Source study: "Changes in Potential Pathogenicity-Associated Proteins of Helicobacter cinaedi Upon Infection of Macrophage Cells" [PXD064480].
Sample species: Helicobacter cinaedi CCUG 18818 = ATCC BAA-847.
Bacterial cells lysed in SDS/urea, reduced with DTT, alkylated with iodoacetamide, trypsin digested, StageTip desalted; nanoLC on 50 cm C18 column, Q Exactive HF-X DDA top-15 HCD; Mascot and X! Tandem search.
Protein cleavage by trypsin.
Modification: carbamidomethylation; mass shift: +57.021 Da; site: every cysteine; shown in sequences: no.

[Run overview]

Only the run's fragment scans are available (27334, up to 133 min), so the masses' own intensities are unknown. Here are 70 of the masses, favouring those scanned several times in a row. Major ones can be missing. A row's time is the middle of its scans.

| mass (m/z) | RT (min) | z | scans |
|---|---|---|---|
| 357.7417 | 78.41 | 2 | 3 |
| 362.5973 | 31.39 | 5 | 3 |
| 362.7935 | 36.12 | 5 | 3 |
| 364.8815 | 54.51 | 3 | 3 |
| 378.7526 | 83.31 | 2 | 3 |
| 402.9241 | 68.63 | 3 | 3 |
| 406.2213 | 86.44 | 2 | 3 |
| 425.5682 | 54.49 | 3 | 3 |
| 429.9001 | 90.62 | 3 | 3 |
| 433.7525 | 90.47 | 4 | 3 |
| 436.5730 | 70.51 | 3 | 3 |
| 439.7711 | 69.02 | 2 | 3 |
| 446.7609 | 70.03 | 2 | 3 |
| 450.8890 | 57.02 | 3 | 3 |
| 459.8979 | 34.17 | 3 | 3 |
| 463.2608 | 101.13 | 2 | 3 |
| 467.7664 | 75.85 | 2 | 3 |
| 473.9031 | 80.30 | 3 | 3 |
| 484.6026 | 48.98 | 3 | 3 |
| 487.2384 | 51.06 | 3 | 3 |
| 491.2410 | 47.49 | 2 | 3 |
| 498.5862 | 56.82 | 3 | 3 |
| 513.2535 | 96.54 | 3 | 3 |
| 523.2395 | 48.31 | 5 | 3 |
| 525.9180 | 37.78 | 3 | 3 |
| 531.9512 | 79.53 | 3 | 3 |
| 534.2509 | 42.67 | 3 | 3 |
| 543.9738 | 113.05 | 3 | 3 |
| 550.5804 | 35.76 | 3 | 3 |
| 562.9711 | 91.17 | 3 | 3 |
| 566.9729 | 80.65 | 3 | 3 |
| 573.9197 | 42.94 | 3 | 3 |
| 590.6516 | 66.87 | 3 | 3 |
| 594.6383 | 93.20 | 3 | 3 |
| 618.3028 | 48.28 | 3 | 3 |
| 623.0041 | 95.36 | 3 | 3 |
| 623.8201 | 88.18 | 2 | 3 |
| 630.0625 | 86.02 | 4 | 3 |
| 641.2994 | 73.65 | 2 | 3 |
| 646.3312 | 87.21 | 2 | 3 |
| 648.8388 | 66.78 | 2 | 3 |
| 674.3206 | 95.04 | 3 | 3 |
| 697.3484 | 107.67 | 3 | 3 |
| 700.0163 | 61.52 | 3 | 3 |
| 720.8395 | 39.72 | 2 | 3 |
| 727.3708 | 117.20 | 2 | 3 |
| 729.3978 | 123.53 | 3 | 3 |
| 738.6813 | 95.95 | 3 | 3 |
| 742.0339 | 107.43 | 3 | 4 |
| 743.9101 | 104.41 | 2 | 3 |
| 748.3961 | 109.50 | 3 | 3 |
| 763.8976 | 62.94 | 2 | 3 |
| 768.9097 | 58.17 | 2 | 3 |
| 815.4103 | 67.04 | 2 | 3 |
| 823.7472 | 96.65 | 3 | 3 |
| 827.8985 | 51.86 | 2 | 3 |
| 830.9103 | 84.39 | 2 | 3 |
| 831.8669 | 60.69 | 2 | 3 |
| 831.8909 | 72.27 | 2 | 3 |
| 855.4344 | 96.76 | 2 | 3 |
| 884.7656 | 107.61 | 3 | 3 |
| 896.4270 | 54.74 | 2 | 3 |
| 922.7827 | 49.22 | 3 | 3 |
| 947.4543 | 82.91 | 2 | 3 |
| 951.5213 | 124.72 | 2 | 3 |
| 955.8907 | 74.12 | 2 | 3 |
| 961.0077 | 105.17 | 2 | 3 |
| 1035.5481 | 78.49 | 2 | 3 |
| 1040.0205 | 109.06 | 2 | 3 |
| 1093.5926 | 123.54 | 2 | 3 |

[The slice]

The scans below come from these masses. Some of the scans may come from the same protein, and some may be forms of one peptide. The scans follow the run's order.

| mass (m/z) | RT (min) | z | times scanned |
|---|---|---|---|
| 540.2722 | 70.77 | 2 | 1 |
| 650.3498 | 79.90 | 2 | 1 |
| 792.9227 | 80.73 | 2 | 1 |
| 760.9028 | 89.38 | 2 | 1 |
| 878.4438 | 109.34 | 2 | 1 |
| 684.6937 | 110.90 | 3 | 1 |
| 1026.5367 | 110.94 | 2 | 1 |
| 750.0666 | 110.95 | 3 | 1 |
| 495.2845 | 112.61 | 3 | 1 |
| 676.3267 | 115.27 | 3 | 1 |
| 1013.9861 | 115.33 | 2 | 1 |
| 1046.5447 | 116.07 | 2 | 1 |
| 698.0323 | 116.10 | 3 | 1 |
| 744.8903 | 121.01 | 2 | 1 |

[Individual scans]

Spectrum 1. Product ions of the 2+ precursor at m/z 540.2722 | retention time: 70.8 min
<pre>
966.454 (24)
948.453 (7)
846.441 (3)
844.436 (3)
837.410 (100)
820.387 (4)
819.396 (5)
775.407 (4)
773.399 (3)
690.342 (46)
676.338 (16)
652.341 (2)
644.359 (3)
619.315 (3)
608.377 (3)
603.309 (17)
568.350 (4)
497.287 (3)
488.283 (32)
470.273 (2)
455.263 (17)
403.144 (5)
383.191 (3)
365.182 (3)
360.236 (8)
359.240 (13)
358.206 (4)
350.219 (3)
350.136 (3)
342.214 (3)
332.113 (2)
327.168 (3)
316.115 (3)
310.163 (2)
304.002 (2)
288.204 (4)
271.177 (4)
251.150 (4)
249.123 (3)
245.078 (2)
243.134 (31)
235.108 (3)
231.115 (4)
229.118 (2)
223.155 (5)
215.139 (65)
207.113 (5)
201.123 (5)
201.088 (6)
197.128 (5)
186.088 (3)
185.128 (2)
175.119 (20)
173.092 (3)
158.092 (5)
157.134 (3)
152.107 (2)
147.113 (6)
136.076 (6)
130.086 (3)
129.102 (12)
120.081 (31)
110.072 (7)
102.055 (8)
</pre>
Best hit: LEFSDEAIR
Probability: 99%
Fragment annotation:
<pre>
966.454 (24) [y8+]
948.453 (7) [unknown]
846.441 (3) [unknown]
844.436 (3) [unknown]
837.410 (100) [y7+]
820.387 (4) [y7-NH3+]
819.396 (5) [y7-H2O+]
775.407 (4) [unknown]
773.399 (3) [unknown]
690.342 (46) [y6+]
676.338 (16) [unknown]
652.341 (2) [unknown]
644.359 (3) [unknown]
619.315 (3) [unknown]
608.377 (3) [unknown]
603.309 (17) [y5+]
568.350 (4) [unknown]
497.287 (3) [unknown]
488.283 (32) [y4+]
470.273 (2) [y4-H2O+]
455.263 (17) [unknown]
403.144 (5) [int SDEA]
383.191 (3) [unknown]
365.182 (3) [unknown]
360.236 (8) [unknown]
359.240 (13) [y3+]
358.206 (4) [unknown]
350.219 (3) [unknown]
350.136 (3) [int FSD]
342.214 (3) [y3-NH3+]
332.113 (2) [unknown]
327.168 (3) [unknown]
316.115 (3) [int DEA]
310.163 (2) [unknown]
304.002 (2) [unknown]
288.204 (4) [y2+]
271.177 (4) [y2-NH3+]
251.150 (4) [unknown]
249.123 (3) [unknown]
245.078 (2) [int DE]
243.134 (31) [b2+]
235.108 (3) [int FS]
231.115 (4) [unknown]
229.118 (2) [unknown]
223.155 (5) [unknown]
215.139 (65) [a2+]
207.113 (5) [int FS-CO]
201.123 (5) [unknown]
201.088 (6) [int EA]
197.128 (5) [unknown]
186.088 (3) [unknown]
185.128 (2) [int AI]
175.119 (20) [y1+]
173.092 (3) [int EA-CO]
158.092 (5) [y1-NH3+]
157.134 (3) [int AI-CO]
152.107 (2) [unknown]
147.113 (6) [unknown]
136.076 (6) [unknown]
130.086 (3) [unknown]
129.102 (12) [unknown]
120.081 (31) [F immonium]
110.072 (7) [unknown]
102.055 (8) [E immonium]
</pre>
Another precursor seems to contribute: HIVFFEAVGGSDKGR, 3+, precursor 540.28. Ions: 251.150 b2+; 350.219 b3+; 360.236 y3+; 497.287 b4+; 619.315 y6+; 644.359 b5+; 676.338 y7+; 773.399 b6+; 775.407 y8+; 844.436 b7+; 846.441 y9+

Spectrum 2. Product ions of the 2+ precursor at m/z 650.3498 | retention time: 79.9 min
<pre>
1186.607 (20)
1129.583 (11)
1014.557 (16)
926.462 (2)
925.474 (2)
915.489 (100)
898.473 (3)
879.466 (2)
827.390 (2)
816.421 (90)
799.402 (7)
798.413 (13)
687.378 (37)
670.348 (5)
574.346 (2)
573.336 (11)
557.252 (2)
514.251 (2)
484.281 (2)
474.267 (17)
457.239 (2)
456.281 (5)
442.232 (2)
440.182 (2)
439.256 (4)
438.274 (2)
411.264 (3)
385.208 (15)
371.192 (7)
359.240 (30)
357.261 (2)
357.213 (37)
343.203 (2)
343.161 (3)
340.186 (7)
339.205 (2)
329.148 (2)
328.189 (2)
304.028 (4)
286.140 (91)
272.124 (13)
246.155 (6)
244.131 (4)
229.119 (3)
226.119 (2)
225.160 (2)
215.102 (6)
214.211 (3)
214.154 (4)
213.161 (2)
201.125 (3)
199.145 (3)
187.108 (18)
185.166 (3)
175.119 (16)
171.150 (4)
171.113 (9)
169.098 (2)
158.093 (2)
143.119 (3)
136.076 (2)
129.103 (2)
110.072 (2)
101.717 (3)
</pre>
Best hit: LGDVVENVDLAR
Probability: 99%
Fragment annotation:
<pre>
1186.607 (20) [y11+]
1129.583 (11) [y10+]
1014.557 (16) [y9+]
926.462 (2) [unknown]
925.474 (2) [unknown]
915.489 (100) [y8+]
898.473 (3) [unknown]
879.466 (2) [unknown]
827.390 (2) [unknown]
816.421 (90) [y7+]
799.402 (7) [y7-NH3+]
798.413 (13) [y7-H2O+]
687.378 (37) [y6+]
670.348 (5) [y6-NH3+]
574.346 (2) [unknown]
573.336 (11) [y5+]
557.252 (2) [unknown]
514.251 (2) [unknown]
484.281 (2) [b5+]
474.267 (17) [y4+]
457.239 (2) [y4-NH3+]
456.281 (5) [a5+]
442.232 (2) [int VVEN]
440.182 (2) [unknown]
439.256 (4) [unknown]
438.274 (2) [unknown]
411.264 (3) [unknown]
385.208 (15) [b4+]
371.192 (7) [int GDVV]
359.240 (30) [y3+]
357.261 (2) [unknown]
357.213 (37) [a4+]
343.203 (2) [unknown]
343.161 (3) [int VEN]
340.186 (7) [unknown]
339.205 (2) [unknown]
329.148 (2) [int NVD]
328.189 (2) [int VVE]
304.028 (4) [unknown]
286.140 (91) [b3+]
272.124 (13) [int GDV]
246.155 (6) [y2+]
244.131 (4) [unknown]
229.119 (3) [int VE]
226.119 (2) [unknown]
225.160 (2) [unknown]
215.102 (6) [int DV]
214.211 (3) [unknown]
214.154 (4) [unknown]
213.161 (2) [unknown]
201.125 (3) [int VE-CO]
199.145 (3) [int VV]
187.108 (18) [int DV-CO]
185.166 (3) [unknown]
175.119 (16) [y1+]
171.150 (4) [int VV-CO]
171.113 (9) [b2+]
169.098 (2) [unknown]
158.093 (2) [y1-NH3+]
143.119 (3) [a2+]
136.076 (2) [unknown]
129.103 (2) [unknown]
110.072 (2) [unknown]
101.717 (3) [unknown]
</pre>

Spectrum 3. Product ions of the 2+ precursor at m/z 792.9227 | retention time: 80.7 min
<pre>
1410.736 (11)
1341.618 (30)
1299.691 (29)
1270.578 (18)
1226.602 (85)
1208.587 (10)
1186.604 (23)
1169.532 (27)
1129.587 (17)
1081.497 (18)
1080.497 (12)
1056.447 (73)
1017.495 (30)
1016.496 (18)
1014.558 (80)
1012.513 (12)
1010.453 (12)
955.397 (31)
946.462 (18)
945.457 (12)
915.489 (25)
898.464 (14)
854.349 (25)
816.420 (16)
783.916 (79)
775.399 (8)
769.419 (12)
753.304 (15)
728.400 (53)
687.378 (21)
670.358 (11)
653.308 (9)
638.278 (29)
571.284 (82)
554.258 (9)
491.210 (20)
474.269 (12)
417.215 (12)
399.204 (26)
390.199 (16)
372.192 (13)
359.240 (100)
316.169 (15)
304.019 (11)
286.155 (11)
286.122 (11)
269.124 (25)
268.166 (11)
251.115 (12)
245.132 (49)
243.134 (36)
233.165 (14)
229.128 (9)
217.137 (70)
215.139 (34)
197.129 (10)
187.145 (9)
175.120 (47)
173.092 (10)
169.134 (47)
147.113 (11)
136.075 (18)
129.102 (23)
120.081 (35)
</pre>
Against scan 2, the neutral mass is about 285.15 Da heavier. The peaks in common include that scan's y3+, y4+, y6+, y7+, y8+, y9+, y10+ and y11+. Shifted by that mass: that scan's b3+ to 571.284 (b5+ here), b4+ to 670.358 (b6+ here), b5+ to 769.419 (b7+ here).
Best hit: ERLGDVVENVDLAR
Probability: 99%
Fragment annotation:
<pre>
1410.736 (11) [b13+]
1341.618 (30) [unknown]
1299.691 (29) [y12+]
1270.578 (18) [unknown]
1226.602 (85) [b11+]
1208.587 (10) [b11-H2O+]
1186.604 (23) [y11+]
1169.532 (27) [unknown]
1129.587 (17) [y10+]
1081.497 (18) [unknown]
1080.497 (12) [unknown]
1056.447 (73) [unknown]
1017.495 (30) [unknown]
1016.496 (18) [unknown]
1014.558 (80) [y9+]
1012.513 (12) [b9+]
1010.453 (12) [unknown]
955.397 (31) [unknown]
946.462 (18) [unknown]
945.457 (12) [unknown]
915.489 (25) [y8+]
898.464 (14) [b8+]
854.349 (25) [unknown]
816.420 (16) [y7+]
783.916 (79) [precursor-H2O++]
775.399 (8) [unknown]
769.419 (12) [b7+]
753.304 (15) [unknown]
728.400 (53) [y13++]
687.378 (21) [y6+]
670.358 (11) [b6+]
653.308 (9) [unknown]
638.278 (29) [unknown]
571.284 (82) [b5+]
554.258 (9) [b5-NH3+]
491.210 (20) [unknown]
474.269 (12) [y4+]
417.215 (12) [unknown]
399.204 (26) [unknown]
390.199 (16) [unknown]
372.192 (13) [unknown]
359.240 (100) [y3+]
316.169 (15) [unknown]
304.019 (11) [unknown]
286.155 (11) [b2+]
286.122 (11) [unknown]
269.124 (25) [b2-NH3+]
268.166 (11) [unknown]
251.115 (12) [unknown]
245.132 (49) [unknown]
243.134 (36) [unknown]
233.165 (14) [unknown]
229.128 (9) [y2-NH3+]
217.137 (70) [unknown]
215.139 (34) [unknown]
197.129 (10) [unknown]
187.145 (9) [unknown]
175.120 (47) [y1+]
173.092 (10) [unknown]
169.134 (47) [unknown]
147.113 (11) [unknown]
136.075 (18) [unknown]
129.102 (23) [unknown]
120.081 (35) [unknown]
</pre>

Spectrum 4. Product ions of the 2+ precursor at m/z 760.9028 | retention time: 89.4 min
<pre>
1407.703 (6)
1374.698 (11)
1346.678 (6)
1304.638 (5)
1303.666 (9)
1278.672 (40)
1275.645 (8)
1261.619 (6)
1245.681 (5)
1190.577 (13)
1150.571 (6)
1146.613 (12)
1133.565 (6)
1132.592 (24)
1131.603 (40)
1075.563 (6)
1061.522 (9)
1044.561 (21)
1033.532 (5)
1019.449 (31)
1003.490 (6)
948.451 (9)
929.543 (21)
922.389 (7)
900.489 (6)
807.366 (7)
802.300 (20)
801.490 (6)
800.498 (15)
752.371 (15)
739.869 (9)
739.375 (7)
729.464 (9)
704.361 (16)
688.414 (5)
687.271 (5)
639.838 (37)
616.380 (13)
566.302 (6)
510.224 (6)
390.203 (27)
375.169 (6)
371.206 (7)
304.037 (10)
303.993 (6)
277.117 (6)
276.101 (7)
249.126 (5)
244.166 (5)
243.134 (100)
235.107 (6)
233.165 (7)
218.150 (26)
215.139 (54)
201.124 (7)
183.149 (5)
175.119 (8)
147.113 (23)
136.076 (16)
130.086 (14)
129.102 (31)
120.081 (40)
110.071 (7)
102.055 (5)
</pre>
Relative to scan 1, the neutral mass is about 441.26 Da heavier. Recurring here: that scan's b2+. Moved by the same mass: scan 1's y1+ to 616.380 (y5+ here), y2+ to 729.464 (y6+ here), y3+ to 800.498 (y7+ here), y4+ to 929.543 (y8+ here), y5+ to 1044.561 (y9+ here).
Best hit: LEFSDEAIREIAK
Probability: 99%
Fragment annotation:
<pre>
1407.703 (6) [y12+]
1374.698 (11) [b12+]
1346.678 (6) [unknown]
1304.638 (5) [unknown]
1303.666 (9) [b11+]
1278.672 (40) [y11+]
1275.645 (8) [unknown]
1261.619 (6) [unknown]
1245.681 (5) [unknown]
1190.577 (13) [b10+]
1150.571 (6) [unknown]
1146.613 (12) [unknown]
1133.565 (6) [unknown]
1132.592 (24) [unknown]
1131.603 (40) [y10+]
1075.563 (6) [unknown]
1061.522 (9) [b9+]
1044.561 (21) [y9+]
1033.532 (5) [a9+]
1019.449 (31) [unknown]
1003.490 (6) [unknown]
948.451 (9) [unknown]
929.543 (21) [y8+]
922.389 (7) [unknown]
900.489 (6) [unknown]
807.366 (7) [unknown]
802.300 (20) [unknown]
801.490 (6) [unknown]
800.498 (15) [y7+]
752.371 (15) [unknown]
739.869 (9) [unknown]
739.375 (7) [unknown]
729.464 (9) [y6+]
704.361 (16) [y12++]
688.414 (5) [unknown]
687.271 (5) [unknown]
639.838 (37) [y11++]
616.380 (13) [y5+]
566.302 (6) [y10++]
510.224 (6) [unknown]
390.203 (27) [b3+]
375.169 (6) [unknown]
371.206 (7) [unknown]
304.037 (10) [unknown]
303.993 (6) [unknown]
277.117 (6) [int EF]
276.101 (7) [unknown]
249.126 (5) [int EF-CO]
244.166 (5) [unknown]
243.134 (100) [b2+]
235.107 (6) [int FS]
233.165 (7) [unknown]
218.150 (26) [y2+]
215.139 (54) [a2+]
201.124 (7) [y2-NH3+]
183.149 (5) [unknown]
175.119 (8) [unknown]
147.113 (23) [y1+]
136.076 (16) [unknown]
130.086 (14) [y1-NH3+]
129.102 (31) [y1-H2O+]
120.081 (40) [F immonium]
110.071 (7) [unknown]
102.055 (5) [E immonium]
</pre>

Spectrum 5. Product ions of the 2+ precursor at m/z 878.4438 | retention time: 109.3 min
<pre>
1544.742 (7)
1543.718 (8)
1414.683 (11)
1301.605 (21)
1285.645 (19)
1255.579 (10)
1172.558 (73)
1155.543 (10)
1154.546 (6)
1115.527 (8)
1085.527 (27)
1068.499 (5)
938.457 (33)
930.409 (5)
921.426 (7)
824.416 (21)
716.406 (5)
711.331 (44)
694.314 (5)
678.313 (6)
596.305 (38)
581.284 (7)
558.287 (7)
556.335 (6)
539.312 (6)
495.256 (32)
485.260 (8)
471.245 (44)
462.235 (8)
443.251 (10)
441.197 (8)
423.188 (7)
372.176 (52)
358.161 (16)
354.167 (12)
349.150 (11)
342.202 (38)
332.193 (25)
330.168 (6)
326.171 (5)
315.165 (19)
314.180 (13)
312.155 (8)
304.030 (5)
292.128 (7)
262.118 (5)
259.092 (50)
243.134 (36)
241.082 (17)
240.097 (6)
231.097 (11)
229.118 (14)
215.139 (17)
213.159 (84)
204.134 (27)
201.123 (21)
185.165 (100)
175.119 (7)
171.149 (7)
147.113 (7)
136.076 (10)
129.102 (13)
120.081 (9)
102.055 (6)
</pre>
Best hit: VLEEISFNIDTYQGK
Probability: 99%
Fragment annotation:
<pre>
1544.742 (7) [unknown]
1543.718 (8) [y13+]
1414.683 (11) [y12+]
1301.605 (21) [unknown]
1285.645 (19) [y11+]
1255.579 (10) [unknown]
1172.558 (73) [y10+]
1155.543 (10) [unknown]
1154.546 (6) [y10-H2O+]
1115.527 (8) [unknown]
1085.527 (27) [y9+]
1068.499 (5) [y9-NH3+]
938.457 (33) [y8+]
930.409 (5) [unknown]
921.426 (7) [y8-NH3+]
824.416 (21) [y7+]
716.406 (5) [unknown]
711.331 (44) [y6+]
694.314 (5) [unknown]
678.313 (6) [unknown]
596.305 (38) [y5+]
581.284 (7) [unknown]
558.287 (7) [unknown]
556.335 (6) [unknown]
539.312 (6) [unknown]
495.256 (32) [y4+]
485.260 (8) [int LEEI]
471.245 (44) [b4+]
462.235 (8) [int ISFN]
443.251 (10) [a4+]
441.197 (8) [unknown]
423.188 (7) [unknown]
372.176 (52) [int LEE]
358.161 (16) [unknown]
354.167 (12) [int LEE-H2O]
349.150 (11) [int SFN]
342.202 (38) [b3+]
332.193 (25) [y3+]
330.168 (6) [int EIS]
326.171 (5) [unknown]
315.165 (19) [y3-NH3+]
314.180 (13) [y3-H2O+]
312.155 (8) [int EIS-H2O]
304.030 (5) [unknown]
292.128 (7) [int YQ]
262.118 (5) [int FN]
259.092 (50) [int EE]
243.134 (36) [int LE]
241.082 (17) [int EE-H2O]
240.097 (6) [unknown]
231.097 (11) [int EE-CO]
229.118 (14) [int ID]
215.139 (17) [int LE-CO]
213.159 (84) [b2+]
204.134 (27) [y2+]
201.123 (21) [int IS]
185.165 (100) [a2+]
175.119 (7) [unknown]
171.149 (7) [unknown]
147.113 (7) [y1+]
136.076 (10) [Y immonium]
129.102 (13) [y1-H2O+]
120.081 (9) [F immonium]
102.055 (6) [E immonium]
</pre>

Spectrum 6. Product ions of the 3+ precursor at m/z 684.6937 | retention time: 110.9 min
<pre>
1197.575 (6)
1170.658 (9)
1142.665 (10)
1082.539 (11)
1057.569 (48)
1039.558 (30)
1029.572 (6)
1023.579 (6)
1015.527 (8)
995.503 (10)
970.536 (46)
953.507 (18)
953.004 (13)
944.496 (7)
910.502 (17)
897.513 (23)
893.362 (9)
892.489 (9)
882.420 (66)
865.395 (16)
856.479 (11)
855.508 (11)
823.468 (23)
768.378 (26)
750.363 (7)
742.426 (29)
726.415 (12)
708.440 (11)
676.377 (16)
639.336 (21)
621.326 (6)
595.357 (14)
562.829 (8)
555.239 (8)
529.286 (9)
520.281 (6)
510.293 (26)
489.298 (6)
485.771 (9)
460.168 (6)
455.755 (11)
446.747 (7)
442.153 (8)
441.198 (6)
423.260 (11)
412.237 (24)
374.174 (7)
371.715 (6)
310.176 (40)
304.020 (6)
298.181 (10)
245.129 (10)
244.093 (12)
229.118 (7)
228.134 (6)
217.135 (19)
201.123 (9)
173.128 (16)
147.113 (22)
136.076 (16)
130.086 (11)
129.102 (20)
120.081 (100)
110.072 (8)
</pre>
Best hit: FPLRVELDSLNEESLYK
Probability: 99%
Fragment annotation:
<pre>
1197.575 (6) [y10+]
1170.658 (9) [b10+]
1142.665 (10) [a10+]
1082.539 (11) [y9+]
1057.569 (48) [b9+]
1039.558 (30) [b9-H2O+]
1029.572 (6) [a9+]
1023.579 (6) [unknown]
1015.527 (8) [unknown]
995.503 (10) [y8+]
970.536 (46) [b8+]
953.507 (18) [b8-NH3+]
953.004 (13) [y16++]
944.496 (7) [unknown]
910.502 (17) [unknown]
897.513 (23) [unknown]
893.362 (9) [unknown]
892.489 (9) [unknown]
882.420 (66) [y7+]
865.395 (16) [y7-NH3+]
856.479 (11) [unknown]
855.508 (11) [b7+]
823.468 (23) [unknown]
768.378 (26) [y6+]
750.363 (7) [y6-H2O+]
742.426 (29) [b6+]
726.415 (12) [unknown]
708.440 (11) [int PLRVEL]
676.377 (16) [unknown]
639.336 (21) [y5+]
621.326 (6) [y5-H2O+]
595.357 (14) [int PLRVE]
562.829 (8) [unknown]
555.239 (8) [unknown]
529.286 (9) [b9++]
520.281 (6) [b9-H2O++]
510.293 (26) [y4+]
489.298 (6) [unknown]
485.771 (9) [b8++]
460.168 (6) [int NEES]
455.755 (11) [unknown]
446.747 (7) [unknown]
442.153 (8) [unknown]
441.198 (6) [unknown]
423.260 (11) [y3+]
412.237 (24) [unknown]
374.174 (7) [unknown]
371.715 (6) [b6++]
310.176 (40) [y2+]
304.020 (6) [unknown]
298.181 (10) [unknown]
245.129 (10) [b2+]
244.093 (12) [int NE]
229.118 (7) [int VE]
228.134 (6) [int LN]
217.135 (19) [a2+]
201.123 (9) [int SL]
173.128 (16) [int SL-CO]
147.113 (22) [y1+]
136.076 (16) [Y immonium]
130.086 (11) [y1-NH3+]
129.102 (20) [y1-H2O+]
120.081 (100) [F immonium]
110.072 (8) [unknown]
</pre>

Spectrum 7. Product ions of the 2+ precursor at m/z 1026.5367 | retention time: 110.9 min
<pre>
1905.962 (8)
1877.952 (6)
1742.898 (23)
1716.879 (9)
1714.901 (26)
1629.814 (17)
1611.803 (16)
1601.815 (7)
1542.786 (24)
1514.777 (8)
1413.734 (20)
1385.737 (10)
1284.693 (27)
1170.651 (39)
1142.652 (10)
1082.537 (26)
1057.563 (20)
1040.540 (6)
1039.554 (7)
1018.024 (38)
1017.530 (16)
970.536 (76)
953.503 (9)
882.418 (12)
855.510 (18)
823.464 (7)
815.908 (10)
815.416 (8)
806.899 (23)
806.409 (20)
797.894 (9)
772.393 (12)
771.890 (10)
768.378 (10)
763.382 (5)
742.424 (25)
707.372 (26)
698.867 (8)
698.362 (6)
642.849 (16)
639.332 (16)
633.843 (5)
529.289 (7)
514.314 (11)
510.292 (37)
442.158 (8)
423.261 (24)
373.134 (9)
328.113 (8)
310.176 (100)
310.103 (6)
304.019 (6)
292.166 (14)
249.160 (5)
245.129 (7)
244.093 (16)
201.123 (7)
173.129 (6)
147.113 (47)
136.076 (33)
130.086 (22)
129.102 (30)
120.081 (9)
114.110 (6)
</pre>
The same neutral mass as scan 6, at another charge and at about the same time. The peaks in common include scan 6's y1+, y2+, y3+, y4+, y5+, y6+, y7+ and y9+.
Best hit: FPLRVELDSLNEESLYK
Probability: 99%
Fragment annotation:
<pre>
1905.962 (8) [b16+]
1877.952 (6) [unknown]
1742.898 (23) [b15+]
1716.879 (9) [unknown]
1714.901 (26) [a15+]
1629.814 (17) [b14+]
1611.803 (16) [b14-H2O+]
1601.815 (7) [a14+]
1542.786 (24) [b13+]
1514.777 (8) [a13+]
1413.734 (20) [b12+]
1385.737 (10) [a12+]
1284.693 (27) [b11+]
1170.651 (39) [b10+]
1142.652 (10) [a10+]
1082.537 (26) [y9+]
1057.563 (20) [b9+]
1040.540 (6) [b9-NH3+]
1039.554 (7) [b9-H2O+]
1018.024 (38) [precursor-NH3++]
1017.530 (16) [precursor-H2O++]
970.536 (76) [b8+]
953.503 (9) [b8-NH3+]
882.418 (12) [y7+]
855.510 (18) [b7+]
823.464 (7) [unknown]
815.908 (10) [unknown]
815.416 (8) [b14++]
806.899 (23) [b14-NH3++]
806.409 (20) [b14-H2O++]
797.894 (9) [unknown]
772.393 (12) [b13++ isotope]
771.890 (10) [b13++]
768.378 (10) [y6+]
763.382 (5) [b13-NH3++]
742.424 (25) [b6+]
707.372 (26) [b12++]
698.867 (8) [b12-H2O++ isotope]
698.362 (6) [b12-H2O++]
642.849 (16) [b11++]
639.332 (16) [y5+]
633.843 (5) [b11-H2O++]
529.289 (7) [b9++]
514.314 (11) [b4+]
510.292 (37) [y4+]
442.158 (8) [unknown]
423.261 (24) [y3+]
373.134 (9) [int NEE]
328.113 (8) [unknown]
310.176 (100) [y2+]
310.103 (6) [unknown]
304.019 (6) [unknown]
292.166 (14) [y2-H2O+]
249.160 (5) [unknown]
245.129 (7) [b2+]
244.093 (16) [int NE]
201.123 (7) [int SL]
173.129 (6) [int SL-CO]
147.113 (47) [y1+]
136.076 (33) [Y immonium]
130.086 (22) [y1-NH3+]
129.102 (30) [y1-H2O+]
120.081 (9) [F immonium]
114.110 (6) [unknown]
</pre>

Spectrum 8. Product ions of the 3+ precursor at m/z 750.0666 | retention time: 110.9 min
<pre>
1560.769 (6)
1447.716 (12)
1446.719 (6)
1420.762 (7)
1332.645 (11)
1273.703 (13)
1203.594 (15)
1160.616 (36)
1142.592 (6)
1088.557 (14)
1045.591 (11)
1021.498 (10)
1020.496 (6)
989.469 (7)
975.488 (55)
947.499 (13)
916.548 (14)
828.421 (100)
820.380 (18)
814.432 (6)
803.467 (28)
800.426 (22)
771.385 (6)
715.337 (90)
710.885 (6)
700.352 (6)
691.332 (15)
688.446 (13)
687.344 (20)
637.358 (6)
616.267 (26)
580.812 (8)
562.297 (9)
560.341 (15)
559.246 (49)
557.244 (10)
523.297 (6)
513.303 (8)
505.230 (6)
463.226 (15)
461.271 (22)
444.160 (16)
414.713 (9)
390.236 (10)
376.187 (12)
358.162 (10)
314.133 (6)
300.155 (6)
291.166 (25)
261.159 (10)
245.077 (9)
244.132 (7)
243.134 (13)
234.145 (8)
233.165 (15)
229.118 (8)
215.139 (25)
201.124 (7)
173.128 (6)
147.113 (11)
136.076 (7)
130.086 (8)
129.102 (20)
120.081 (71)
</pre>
Best hit: RAESN[+0.9840]GVIFIDEIDKVAVGSK
Probability: 95%
Fragment annotation:
<pre>
1560.769 (6) [b14+]
1447.716 (12) [unknown]
1446.719 (6) [unknown]
1420.762 (7) [y13+]
1332.645 (11) [b12+]
1273.703 (13) [y12+]
1203.594 (15) [b11+]
1160.616 (36) [y11+]
1142.592 (6) [y11-H2O+]
1088.557 (14) [unknown]
1045.591 (11) [y10+]
1021.498 (10) [unknown]
1020.496 (6) [unknown]
989.469 (7) [unknown]
975.488 (55) [b9+]
947.499 (13) [a9+]
916.548 (14) [y9+]
828.421 (100) [b8+]
820.380 (18) [unknown]
814.432 (6) [unknown]
803.467 (28) [y8+]
800.426 (22) [a8+]
771.385 (6) [unknown]
715.337 (90) [b7+]
710.885 (6) [y13++]
700.352 (6) [unknown]
691.332 (15) [unknown]
688.446 (13) [unknown]
687.344 (20) [a7+]
637.358 (6) [y12++]
616.267 (26) [b6+]
580.812 (8) [y11++]
562.297 (9) [unknown]
560.341 (15) [y6+]
559.246 (49) [b5+]
557.244 (10) [unknown]
523.297 (6) [y10++]
513.303 (8) [unknown]
505.230 (6) [int FIDE]
463.226 (15) [unknown]
461.271 (22) [y5+]
444.160 (16) [unknown]
414.713 (9) [b8++]
390.236 (10) [y4+]
376.187 (12) [int FID]
358.162 (10) [int IDE]
314.133 (6) [unknown]
300.155 (6) [unknown]
291.166 (25) [y3+]
261.159 (10) [int IF]
245.077 (9) [int DE]
244.132 (7) [unknown]
243.134 (13) [int EI]
234.145 (8) [y2+]
233.165 (15) [int IF-CO]
229.118 (8) [int ID]
215.139 (25) [int EI-CO]
201.124 (7) [int ID-CO]
173.128 (6) [unknown]
147.113 (11) [y1+]
136.076 (7) [unknown]
130.086 (8) [y1-NH3+]
129.102 (20) [y1-H2O+]
120.081 (71) [F immonium]
</pre>

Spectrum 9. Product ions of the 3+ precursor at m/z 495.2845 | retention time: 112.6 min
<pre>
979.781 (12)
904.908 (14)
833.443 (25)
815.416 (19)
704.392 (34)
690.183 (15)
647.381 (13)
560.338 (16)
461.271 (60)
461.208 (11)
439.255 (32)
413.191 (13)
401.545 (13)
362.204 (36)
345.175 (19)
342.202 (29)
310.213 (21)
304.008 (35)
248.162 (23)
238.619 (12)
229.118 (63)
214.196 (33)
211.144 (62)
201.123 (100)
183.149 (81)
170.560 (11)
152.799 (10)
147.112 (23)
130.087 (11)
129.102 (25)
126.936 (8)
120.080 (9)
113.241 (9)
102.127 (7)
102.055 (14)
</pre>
Best hit: DLLPIVEGSVVNTK
Probability: 99%
Fragment annotation:
<pre>
979.781 (12) [unknown]
904.908 (14) [unknown]
833.443 (25) [y8+]
815.416 (19) [y8-H2O+]
704.392 (34) [y7+]
690.183 (15) [unknown]
647.381 (13) [unknown]
560.338 (16) [y5+]
461.271 (60) [y4+]
461.208 (11) [unknown]
439.255 (32) [b4+]
413.191 (13) [unknown]
401.545 (13) [unknown]
362.204 (36) [y3+]
345.175 (19) [y3-NH3+]
342.202 (29) [b3+]
310.213 (21) [int PIV]
304.008 (35) [unknown]
248.162 (23) [y2+]
238.619 (12) [unknown]
229.118 (63) [b2+]
214.196 (33) [unknown]
211.144 (62) [int LP]
201.123 (100) [a2+]
183.149 (81) [int LP-CO]
170.560 (11) [unknown]
152.799 (10) [unknown]
147.112 (23) [y1+]
130.087 (11) [y1-NH3+]
129.102 (25) [y1-H2O+]
126.936 (8) [unknown]
120.080 (9) [unknown]
113.241 (9) [unknown]
102.127 (7) [unknown]
102.055 (14) [E immonium]
</pre>

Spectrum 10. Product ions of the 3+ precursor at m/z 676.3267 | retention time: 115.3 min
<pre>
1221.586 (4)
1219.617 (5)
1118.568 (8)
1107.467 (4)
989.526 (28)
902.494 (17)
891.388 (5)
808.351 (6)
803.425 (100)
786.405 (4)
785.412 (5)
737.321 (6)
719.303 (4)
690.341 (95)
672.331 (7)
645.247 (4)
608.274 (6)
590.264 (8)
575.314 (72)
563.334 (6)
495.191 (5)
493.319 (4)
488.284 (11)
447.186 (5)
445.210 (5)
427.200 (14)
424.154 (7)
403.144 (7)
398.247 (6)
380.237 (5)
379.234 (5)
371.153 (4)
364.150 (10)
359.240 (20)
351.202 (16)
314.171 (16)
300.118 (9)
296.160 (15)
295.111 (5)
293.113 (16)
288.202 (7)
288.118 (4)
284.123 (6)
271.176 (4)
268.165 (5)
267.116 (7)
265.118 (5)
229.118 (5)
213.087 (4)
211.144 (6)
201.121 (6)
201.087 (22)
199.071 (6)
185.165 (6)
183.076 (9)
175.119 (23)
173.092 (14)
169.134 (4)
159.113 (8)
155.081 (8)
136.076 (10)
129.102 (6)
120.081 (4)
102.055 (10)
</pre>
Best hit: EALMYEATESVLDSEAIR
Probability: 99%
Fragment annotation:
<pre>
1221.586 (4) [unknown]
1219.617 (5) [y11+]
1118.568 (8) [y10+]
1107.467 (4) [b10-H2O+]
989.526 (28) [y9+]
902.494 (17) [y8+]
891.388 (5) [b8-H2O+]
808.351 (6) [b7+]
803.425 (100) [y7+]
786.405 (4) [y7-NH3+]
785.412 (5) [y7-H2O+]
737.321 (6) [b6+]
719.303 (4) [b6-H2O+]
690.341 (95) [y6+]
672.331 (7) [y6-H2O+]
645.247 (4) [unknown]
608.274 (6) [b5+]
590.264 (8) [b5-H2O+]
575.314 (72) [y5+]
563.334 (6) [unknown]
495.191 (5) [int MYEA]
493.319 (4) [unknown]
488.284 (11) [y4+]
447.186 (5) [unknown]
445.210 (5) [b4+]
427.200 (14) [b4-H2O+]
424.154 (7) [int MYE]
403.144 (7) [int DSEA]
398.247 (6) [unknown]
380.237 (5) [unknown]
379.234 (5) [unknown]
371.153 (4) [unknown]
364.150 (10) [int YEA]
359.240 (20) [y3+]
351.202 (16) [unknown]
314.171 (16) [b3+]
300.118 (9) [unknown]
296.160 (15) [b3-H2O+]
295.111 (5) [int MY]
293.113 (16) [int YE]
288.202 (7) [y2+]
288.118 (4) [int SEA]
284.123 (6) [unknown]
271.176 (4) [y2-NH3+]
268.165 (5) [unknown]
267.116 (7) [int MY-CO]
265.118 (5) [int YE-CO]
229.118 (5) [int LD]
213.087 (4) [unknown]
211.144 (6) [unknown]
201.121 (6) [int LD-CO]
201.087 (22) [b2+]
199.071 (6) [unknown]
185.165 (6) [unknown]
183.076 (9) [b2-H2O+]
175.119 (23) [y1+]
173.092 (14) [a2+]
169.134 (4) [unknown]
159.113 (8) [unknown]
155.081 (8) [unknown]
136.076 (10) [Y immonium]
129.102 (6) [unknown]
120.081 (4) [unknown]
102.055 (10) [a1+]
</pre>

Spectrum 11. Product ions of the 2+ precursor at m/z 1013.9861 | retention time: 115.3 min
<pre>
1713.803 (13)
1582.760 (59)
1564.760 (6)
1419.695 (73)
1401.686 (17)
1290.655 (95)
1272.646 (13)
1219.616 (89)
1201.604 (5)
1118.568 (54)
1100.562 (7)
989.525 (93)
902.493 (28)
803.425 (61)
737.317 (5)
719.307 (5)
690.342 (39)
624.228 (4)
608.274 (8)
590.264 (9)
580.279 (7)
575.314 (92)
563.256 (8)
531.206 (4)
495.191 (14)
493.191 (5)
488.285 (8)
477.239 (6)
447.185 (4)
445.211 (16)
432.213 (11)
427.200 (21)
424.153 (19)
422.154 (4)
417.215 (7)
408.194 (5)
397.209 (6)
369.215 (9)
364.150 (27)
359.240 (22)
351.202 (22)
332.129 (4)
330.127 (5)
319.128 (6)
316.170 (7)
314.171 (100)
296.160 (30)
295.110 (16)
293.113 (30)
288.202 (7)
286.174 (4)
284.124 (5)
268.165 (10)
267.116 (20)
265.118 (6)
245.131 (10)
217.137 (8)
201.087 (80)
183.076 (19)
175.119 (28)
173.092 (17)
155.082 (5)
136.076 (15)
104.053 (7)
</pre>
Same neutral mass as scan 10, at another charge and at about the same time. The peaks in common include scan 10's y4+, y5+, y6+, y7+, y8+, y9+, y10+ and y11+.
Best hit: EALMYEATESVLDSEAIR
Probability: 99%
Fragment annotation:
<pre>
1713.803 (13) [y15+]
1582.760 (59) [y14+]
1564.760 (6) [y14-H2O+]
1419.695 (73) [y13+]
1401.686 (17) [y13-H2O+]
1290.655 (95) [y12+]
1272.646 (13) [y12-H2O+]
1219.616 (89) [y11+]
1201.604 (5) [y11-H2O+]
1118.568 (54) [y10+]
1100.562 (7) [y10-H2O+]
989.525 (93) [y9+]
902.493 (28) [y8+]
803.425 (61) [y7+]
737.317 (5) [b6+]
719.307 (5) [b6-H2O+]
690.342 (39) [y6+]
624.228 (4) [unknown]
608.274 (8) [b5+]
590.264 (9) [b5-H2O+]
580.279 (7) [a5+]
575.314 (92) [y5+]
563.256 (8) [unknown]
531.206 (4) [unknown]
495.191 (14) [int MYEA]
493.191 (5) [unknown]
488.285 (8) [y4+]
477.239 (6) [unknown]
447.185 (4) [unknown]
445.211 (16) [b4+]
432.213 (11) [unknown]
427.200 (21) [b4-H2O+]
424.153 (19) [int MYE]
422.154 (4) [unknown]
417.215 (7) [a4+]
408.194 (5) [int LMY]
397.209 (6) [unknown]
369.215 (9) [unknown]
364.150 (27) [int YEA]
359.240 (22) [y3+]
351.202 (22) [unknown]
332.129 (4) [unknown]
330.127 (5) [unknown]
319.128 (6) [unknown]
316.170 (7) [int ALM]
314.171 (100) [b3+]
296.160 (30) [b3-H2O+]
295.110 (16) [int MY]
293.113 (30) [int YE]
288.202 (7) [y2+]
286.174 (4) [a3+]
284.124 (5) [unknown]
268.165 (10) [unknown]
267.116 (20) [int MY-CO]
265.118 (6) [int YE-CO]
245.131 (10) [int LM]
217.137 (8) [int LM-CO]
201.087 (80) [b2+]
183.076 (19) [b2-H2O+]
175.119 (28) [y1+]
173.092 (17) [a2+]
155.082 (5) [unknown]
136.076 (15) [Y immonium]
104.053 (7) [M immonium]
</pre>

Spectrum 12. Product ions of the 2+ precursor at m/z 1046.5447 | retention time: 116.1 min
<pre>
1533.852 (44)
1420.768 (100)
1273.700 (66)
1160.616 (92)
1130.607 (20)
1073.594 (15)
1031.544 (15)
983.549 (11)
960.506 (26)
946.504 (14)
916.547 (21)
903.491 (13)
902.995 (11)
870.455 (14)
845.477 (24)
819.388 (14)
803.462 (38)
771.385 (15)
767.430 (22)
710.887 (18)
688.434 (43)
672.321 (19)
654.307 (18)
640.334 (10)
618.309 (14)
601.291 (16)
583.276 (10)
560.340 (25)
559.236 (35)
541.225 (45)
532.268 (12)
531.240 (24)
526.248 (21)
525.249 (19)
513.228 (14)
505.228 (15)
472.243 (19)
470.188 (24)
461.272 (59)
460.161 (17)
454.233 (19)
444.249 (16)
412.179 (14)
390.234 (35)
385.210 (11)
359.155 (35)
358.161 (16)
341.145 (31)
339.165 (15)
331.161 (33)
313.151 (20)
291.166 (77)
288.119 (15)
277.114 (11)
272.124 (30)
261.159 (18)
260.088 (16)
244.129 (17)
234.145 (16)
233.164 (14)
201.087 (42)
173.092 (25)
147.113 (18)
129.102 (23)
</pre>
Against scan 8, this peptide measures about 156.10 Da lighter. The peaks in common include that scan's y5+, y6+, y8+, y9+, y11+, y12+, y13+ and y13++. Shifted by that mass: scan 8's b7+ to 559.236 (b6+ here), b8+ to 672.321 (b7+ here), b9+ to 819.388 (b8+ here).
Best hit: AESN[+0.9840]GVIFIDEIDKVAVGSK
Probability: 99%
Fragment annotation:
<pre>
1533.852 (44) [y14+]
1420.768 (100) [y13+]
1273.700 (66) [y12+]
1160.616 (92) [y11+]
1130.607 (20) [unknown]
1073.594 (15) [unknown]
1031.544 (15) [unknown]
983.549 (11) [unknown]
960.506 (26) [unknown]
946.504 (14) [y18++]
916.547 (21) [y9+]
903.491 (13) [y17++ isotope]
902.995 (11) [y17++]
870.455 (14) [unknown]
845.477 (24) [y16++]
819.388 (14) [b8+]
803.462 (38) [y8+]
771.385 (15) [unknown]
767.430 (22) [y14++]
710.887 (18) [y13++]
688.434 (43) [y7+]
672.321 (19) [b7+]
654.307 (18) [b7-H2O+]
640.334 (10) [unknown]
618.309 (14) [unknown]
601.291 (16) [unknown]
583.276 (10) [unknown]
560.340 (25) [y6+]
559.236 (35) [b6+]
541.225 (45) [b6-H2O+]
532.268 (12) [unknown]
531.240 (24) [a6+]
526.248 (21) [unknown]
525.249 (19) [unknown]
513.228 (14) [unknown]
505.228 (15) [int FIDE]
472.243 (19) [unknown]
470.188 (24) [unknown]
461.272 (59) [y5+]
460.161 (17) [unknown]
454.233 (19) [unknown]
444.249 (16) [y5-NH3+]
412.179 (14) [unknown]
390.234 (35) [y4+]
385.210 (11) [int N[+0.9840]GVI]
359.155 (35) [int SN[+0.9840]GV]
358.161 (16) [int IDE]
341.145 (31) [unknown]
339.165 (15) [unknown]
331.161 (33) [unknown]
313.151 (20) [unknown]
291.166 (77) [y3+]
288.119 (15) [b3+]
277.114 (11) [unknown]
272.124 (30) [int N[+0.9840]GV]
261.159 (18) [int IF]
260.088 (16) [int SN[+0.9840]G]
244.129 (17) [int DK]
234.145 (16) [y2+]
233.164 (14) [int IF-CO]
201.087 (42) [b2+]
173.092 (25) [a2+]
147.113 (18) [y1+]
129.102 (23) [y1-H2O+]
</pre>

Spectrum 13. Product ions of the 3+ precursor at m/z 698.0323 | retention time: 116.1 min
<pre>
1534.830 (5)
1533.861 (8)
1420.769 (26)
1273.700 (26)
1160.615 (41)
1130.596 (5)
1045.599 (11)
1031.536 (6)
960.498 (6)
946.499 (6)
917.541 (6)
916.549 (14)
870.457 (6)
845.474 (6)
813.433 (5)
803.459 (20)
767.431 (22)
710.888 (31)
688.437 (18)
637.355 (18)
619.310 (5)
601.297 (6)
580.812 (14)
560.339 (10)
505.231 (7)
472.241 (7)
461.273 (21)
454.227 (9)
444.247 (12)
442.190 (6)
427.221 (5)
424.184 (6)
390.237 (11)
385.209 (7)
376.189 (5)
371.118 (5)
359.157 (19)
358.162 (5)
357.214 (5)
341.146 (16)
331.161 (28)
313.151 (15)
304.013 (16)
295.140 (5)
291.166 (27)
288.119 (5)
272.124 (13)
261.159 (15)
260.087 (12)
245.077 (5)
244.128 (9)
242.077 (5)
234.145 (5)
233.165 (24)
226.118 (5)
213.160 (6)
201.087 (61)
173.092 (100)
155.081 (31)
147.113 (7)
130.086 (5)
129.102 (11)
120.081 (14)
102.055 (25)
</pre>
The same neutral mass as scan 12, in a different charge state and at about the same time. The peaks in common include scan 12's y11+, y12+, y13+, y13++, y14+, y14++, y16++ and y18++.
Best hit: AESN[+0.9840]GVIFIDEIDKVAVGSK
Probability: 90%
Fragment annotation:
<pre>
1534.830 (5) [unknown]
1533.861 (8) [y14+]
1420.769 (26) [y13+]
1273.700 (26) [y12+]
1160.615 (41) [y11+]
1130.596 (5) [unknown]
1045.599 (11) [y10+]
1031.536 (6) [unknown]
960.498 (6) [unknown]
946.499 (6) [y18++]
917.541 (6) [unknown]
916.549 (14) [y9+]
870.457 (6) [unknown]
845.474 (6) [y16++]
813.433 (5) [unknown]
803.459 (20) [y8+]
767.431 (22) [y14++]
710.888 (31) [y13++]
688.437 (18) [y7+]
637.355 (18) [y12++]
619.310 (5) [unknown]
601.297 (6) [unknown]
580.812 (14) [y11++]
560.339 (10) [y6+]
505.231 (7) [int FIDE]
472.241 (7) [unknown]
461.273 (21) [y5+]
454.227 (9) [unknown]
444.247 (12) [y5-NH3+]
442.190 (6) [unknown]
427.221 (5) [unknown]
424.184 (6) [unknown]
390.237 (11) [y4+]
385.209 (7) [int N[+0.9840]GVI]
376.189 (5) [int FID]
371.118 (5) [unknown]
359.157 (19) [int SN[+0.9840]GV]
358.162 (5) [int IDE]
357.214 (5) [int IDK]
341.146 (16) [unknown]
331.161 (28) [unknown]
313.151 (15) [unknown]
304.013 (16) [unknown]
295.140 (5) [unknown]
291.166 (27) [y3+]
288.119 (5) [b3+]
272.124 (13) [int N[+0.9840]GV]
261.159 (15) [int IF]
260.087 (12) [int SN[+0.9840]G]
245.077 (5) [int DE]
244.128 (9) [int DK]
242.077 (5) [int SN[+0.9840]G-H2O]
234.145 (5) [y2+]
233.165 (24) [int IF-CO]
226.118 (5) [unknown]
213.160 (6) [int VI]
201.087 (61) [b2+]
173.092 (100) [a2+]
155.081 (31) [unknown]
147.113 (7) [y1+]
130.086 (5) [y1-NH3+]
129.102 (11) [y1-H2O+]
120.081 (14) [F immonium]
102.055 (25) [E immonium]
</pre>

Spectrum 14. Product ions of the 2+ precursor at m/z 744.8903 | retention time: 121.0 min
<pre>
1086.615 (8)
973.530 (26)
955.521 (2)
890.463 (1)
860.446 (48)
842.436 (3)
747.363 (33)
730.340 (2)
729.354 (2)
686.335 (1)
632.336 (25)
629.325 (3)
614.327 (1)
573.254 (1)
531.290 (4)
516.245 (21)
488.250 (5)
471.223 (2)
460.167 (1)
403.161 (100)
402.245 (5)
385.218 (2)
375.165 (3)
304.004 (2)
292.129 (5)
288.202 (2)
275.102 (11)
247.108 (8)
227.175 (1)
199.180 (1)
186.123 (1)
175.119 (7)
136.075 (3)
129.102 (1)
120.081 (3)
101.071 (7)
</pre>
Best hit: [-17.0265]-QYQLLLDTENIR
Probability: 99%
Fragment annotation:
<pre>
1086.615 (8) [y9+]
973.530 (26) [y8+]
955.521 (2) [y8-H2O+]
890.463 (1) [unknown]
860.446 (48) [y7+]
842.436 (3) [y7-H2O+]
747.363 (33) [y6+]
730.340 (2) [y6-NH3+]
729.354 (2) [y6-H2O+]
686.335 (1) [unknown]
632.336 (25) [y5+]
629.325 (3) [b5+]
614.327 (1) [y5-H2O+]
573.254 (1) [unknown]
531.290 (4) [y4+]
516.245 (21) [b4+]
488.250 (5) [a4+]
471.223 (2) [unknown]
460.167 (1) [int DTEN]
403.161 (100) [b3+]
402.245 (5) [y3+]
385.218 (2) [y3-NH3+]
375.165 (3) [a3+]
304.004 (2) [unknown]
292.129 (5) [int YQ]
288.202 (2) [y2+]
275.102 (11) [b2+]
247.108 (8) [a2+]
227.175 (1) [int LL]
199.180 (1) [int LL-CO]
186.123 (1) [unknown]
175.119 (7) [y1+]
136.075 (3) [Y immonium]
129.102 (1) [unknown]
120.081 (3) [unknown]
101.071 (7) [Q immonium]
</pre>

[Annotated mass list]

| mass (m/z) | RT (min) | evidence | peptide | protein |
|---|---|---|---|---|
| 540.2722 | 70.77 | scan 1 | LEFSDEAIR | hslU |
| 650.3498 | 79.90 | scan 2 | LGDVVENVDLAR | hslU |
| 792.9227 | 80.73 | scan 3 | ERLGDVVENVDLAR | hslU |
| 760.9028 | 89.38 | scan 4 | LEFSDEAIREIAK | hslU |
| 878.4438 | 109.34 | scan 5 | VLEEISFNIDTYQGK | hslU |
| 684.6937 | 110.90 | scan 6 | FPLRVELDSLNEESLYK | hslU |
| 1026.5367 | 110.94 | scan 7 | FPLRVELDSLNEESLYK | hslU |
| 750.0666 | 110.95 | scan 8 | RAESN[+0.9840]GVIFIDEIDKVAVGSK | hslU |
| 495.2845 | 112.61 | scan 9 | DLLPIVEGSVVNTK | hslU |
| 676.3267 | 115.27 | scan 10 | EALMYEATESVLDSEAIR | hslU |
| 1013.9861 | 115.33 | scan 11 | EALMYEATESVLDSEAIR | hslU |
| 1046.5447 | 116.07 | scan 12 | AESN[+0.9840]GVIFIDEIDKVAVGSK | hslU |
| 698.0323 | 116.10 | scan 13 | AESN[+0.9840]GVIFIDEIDKVAVGSK | hslU |
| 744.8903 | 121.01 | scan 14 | [-17.0265]-QYQLLLDTENIR | hslU |

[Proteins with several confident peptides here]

- Scans 1, 2, 3, 4, 5, 6, 7, 8, 9, 10, 11, 12, 13 and 14: 11 peptides of ATP-dependent protease ATP-binding subunit (hslU, A0AAI8QFP7). These scans cover residues 221-238, 244-264, 279-292, 325-341, 353-377, 401-415 and 426-439 of its 442 residues.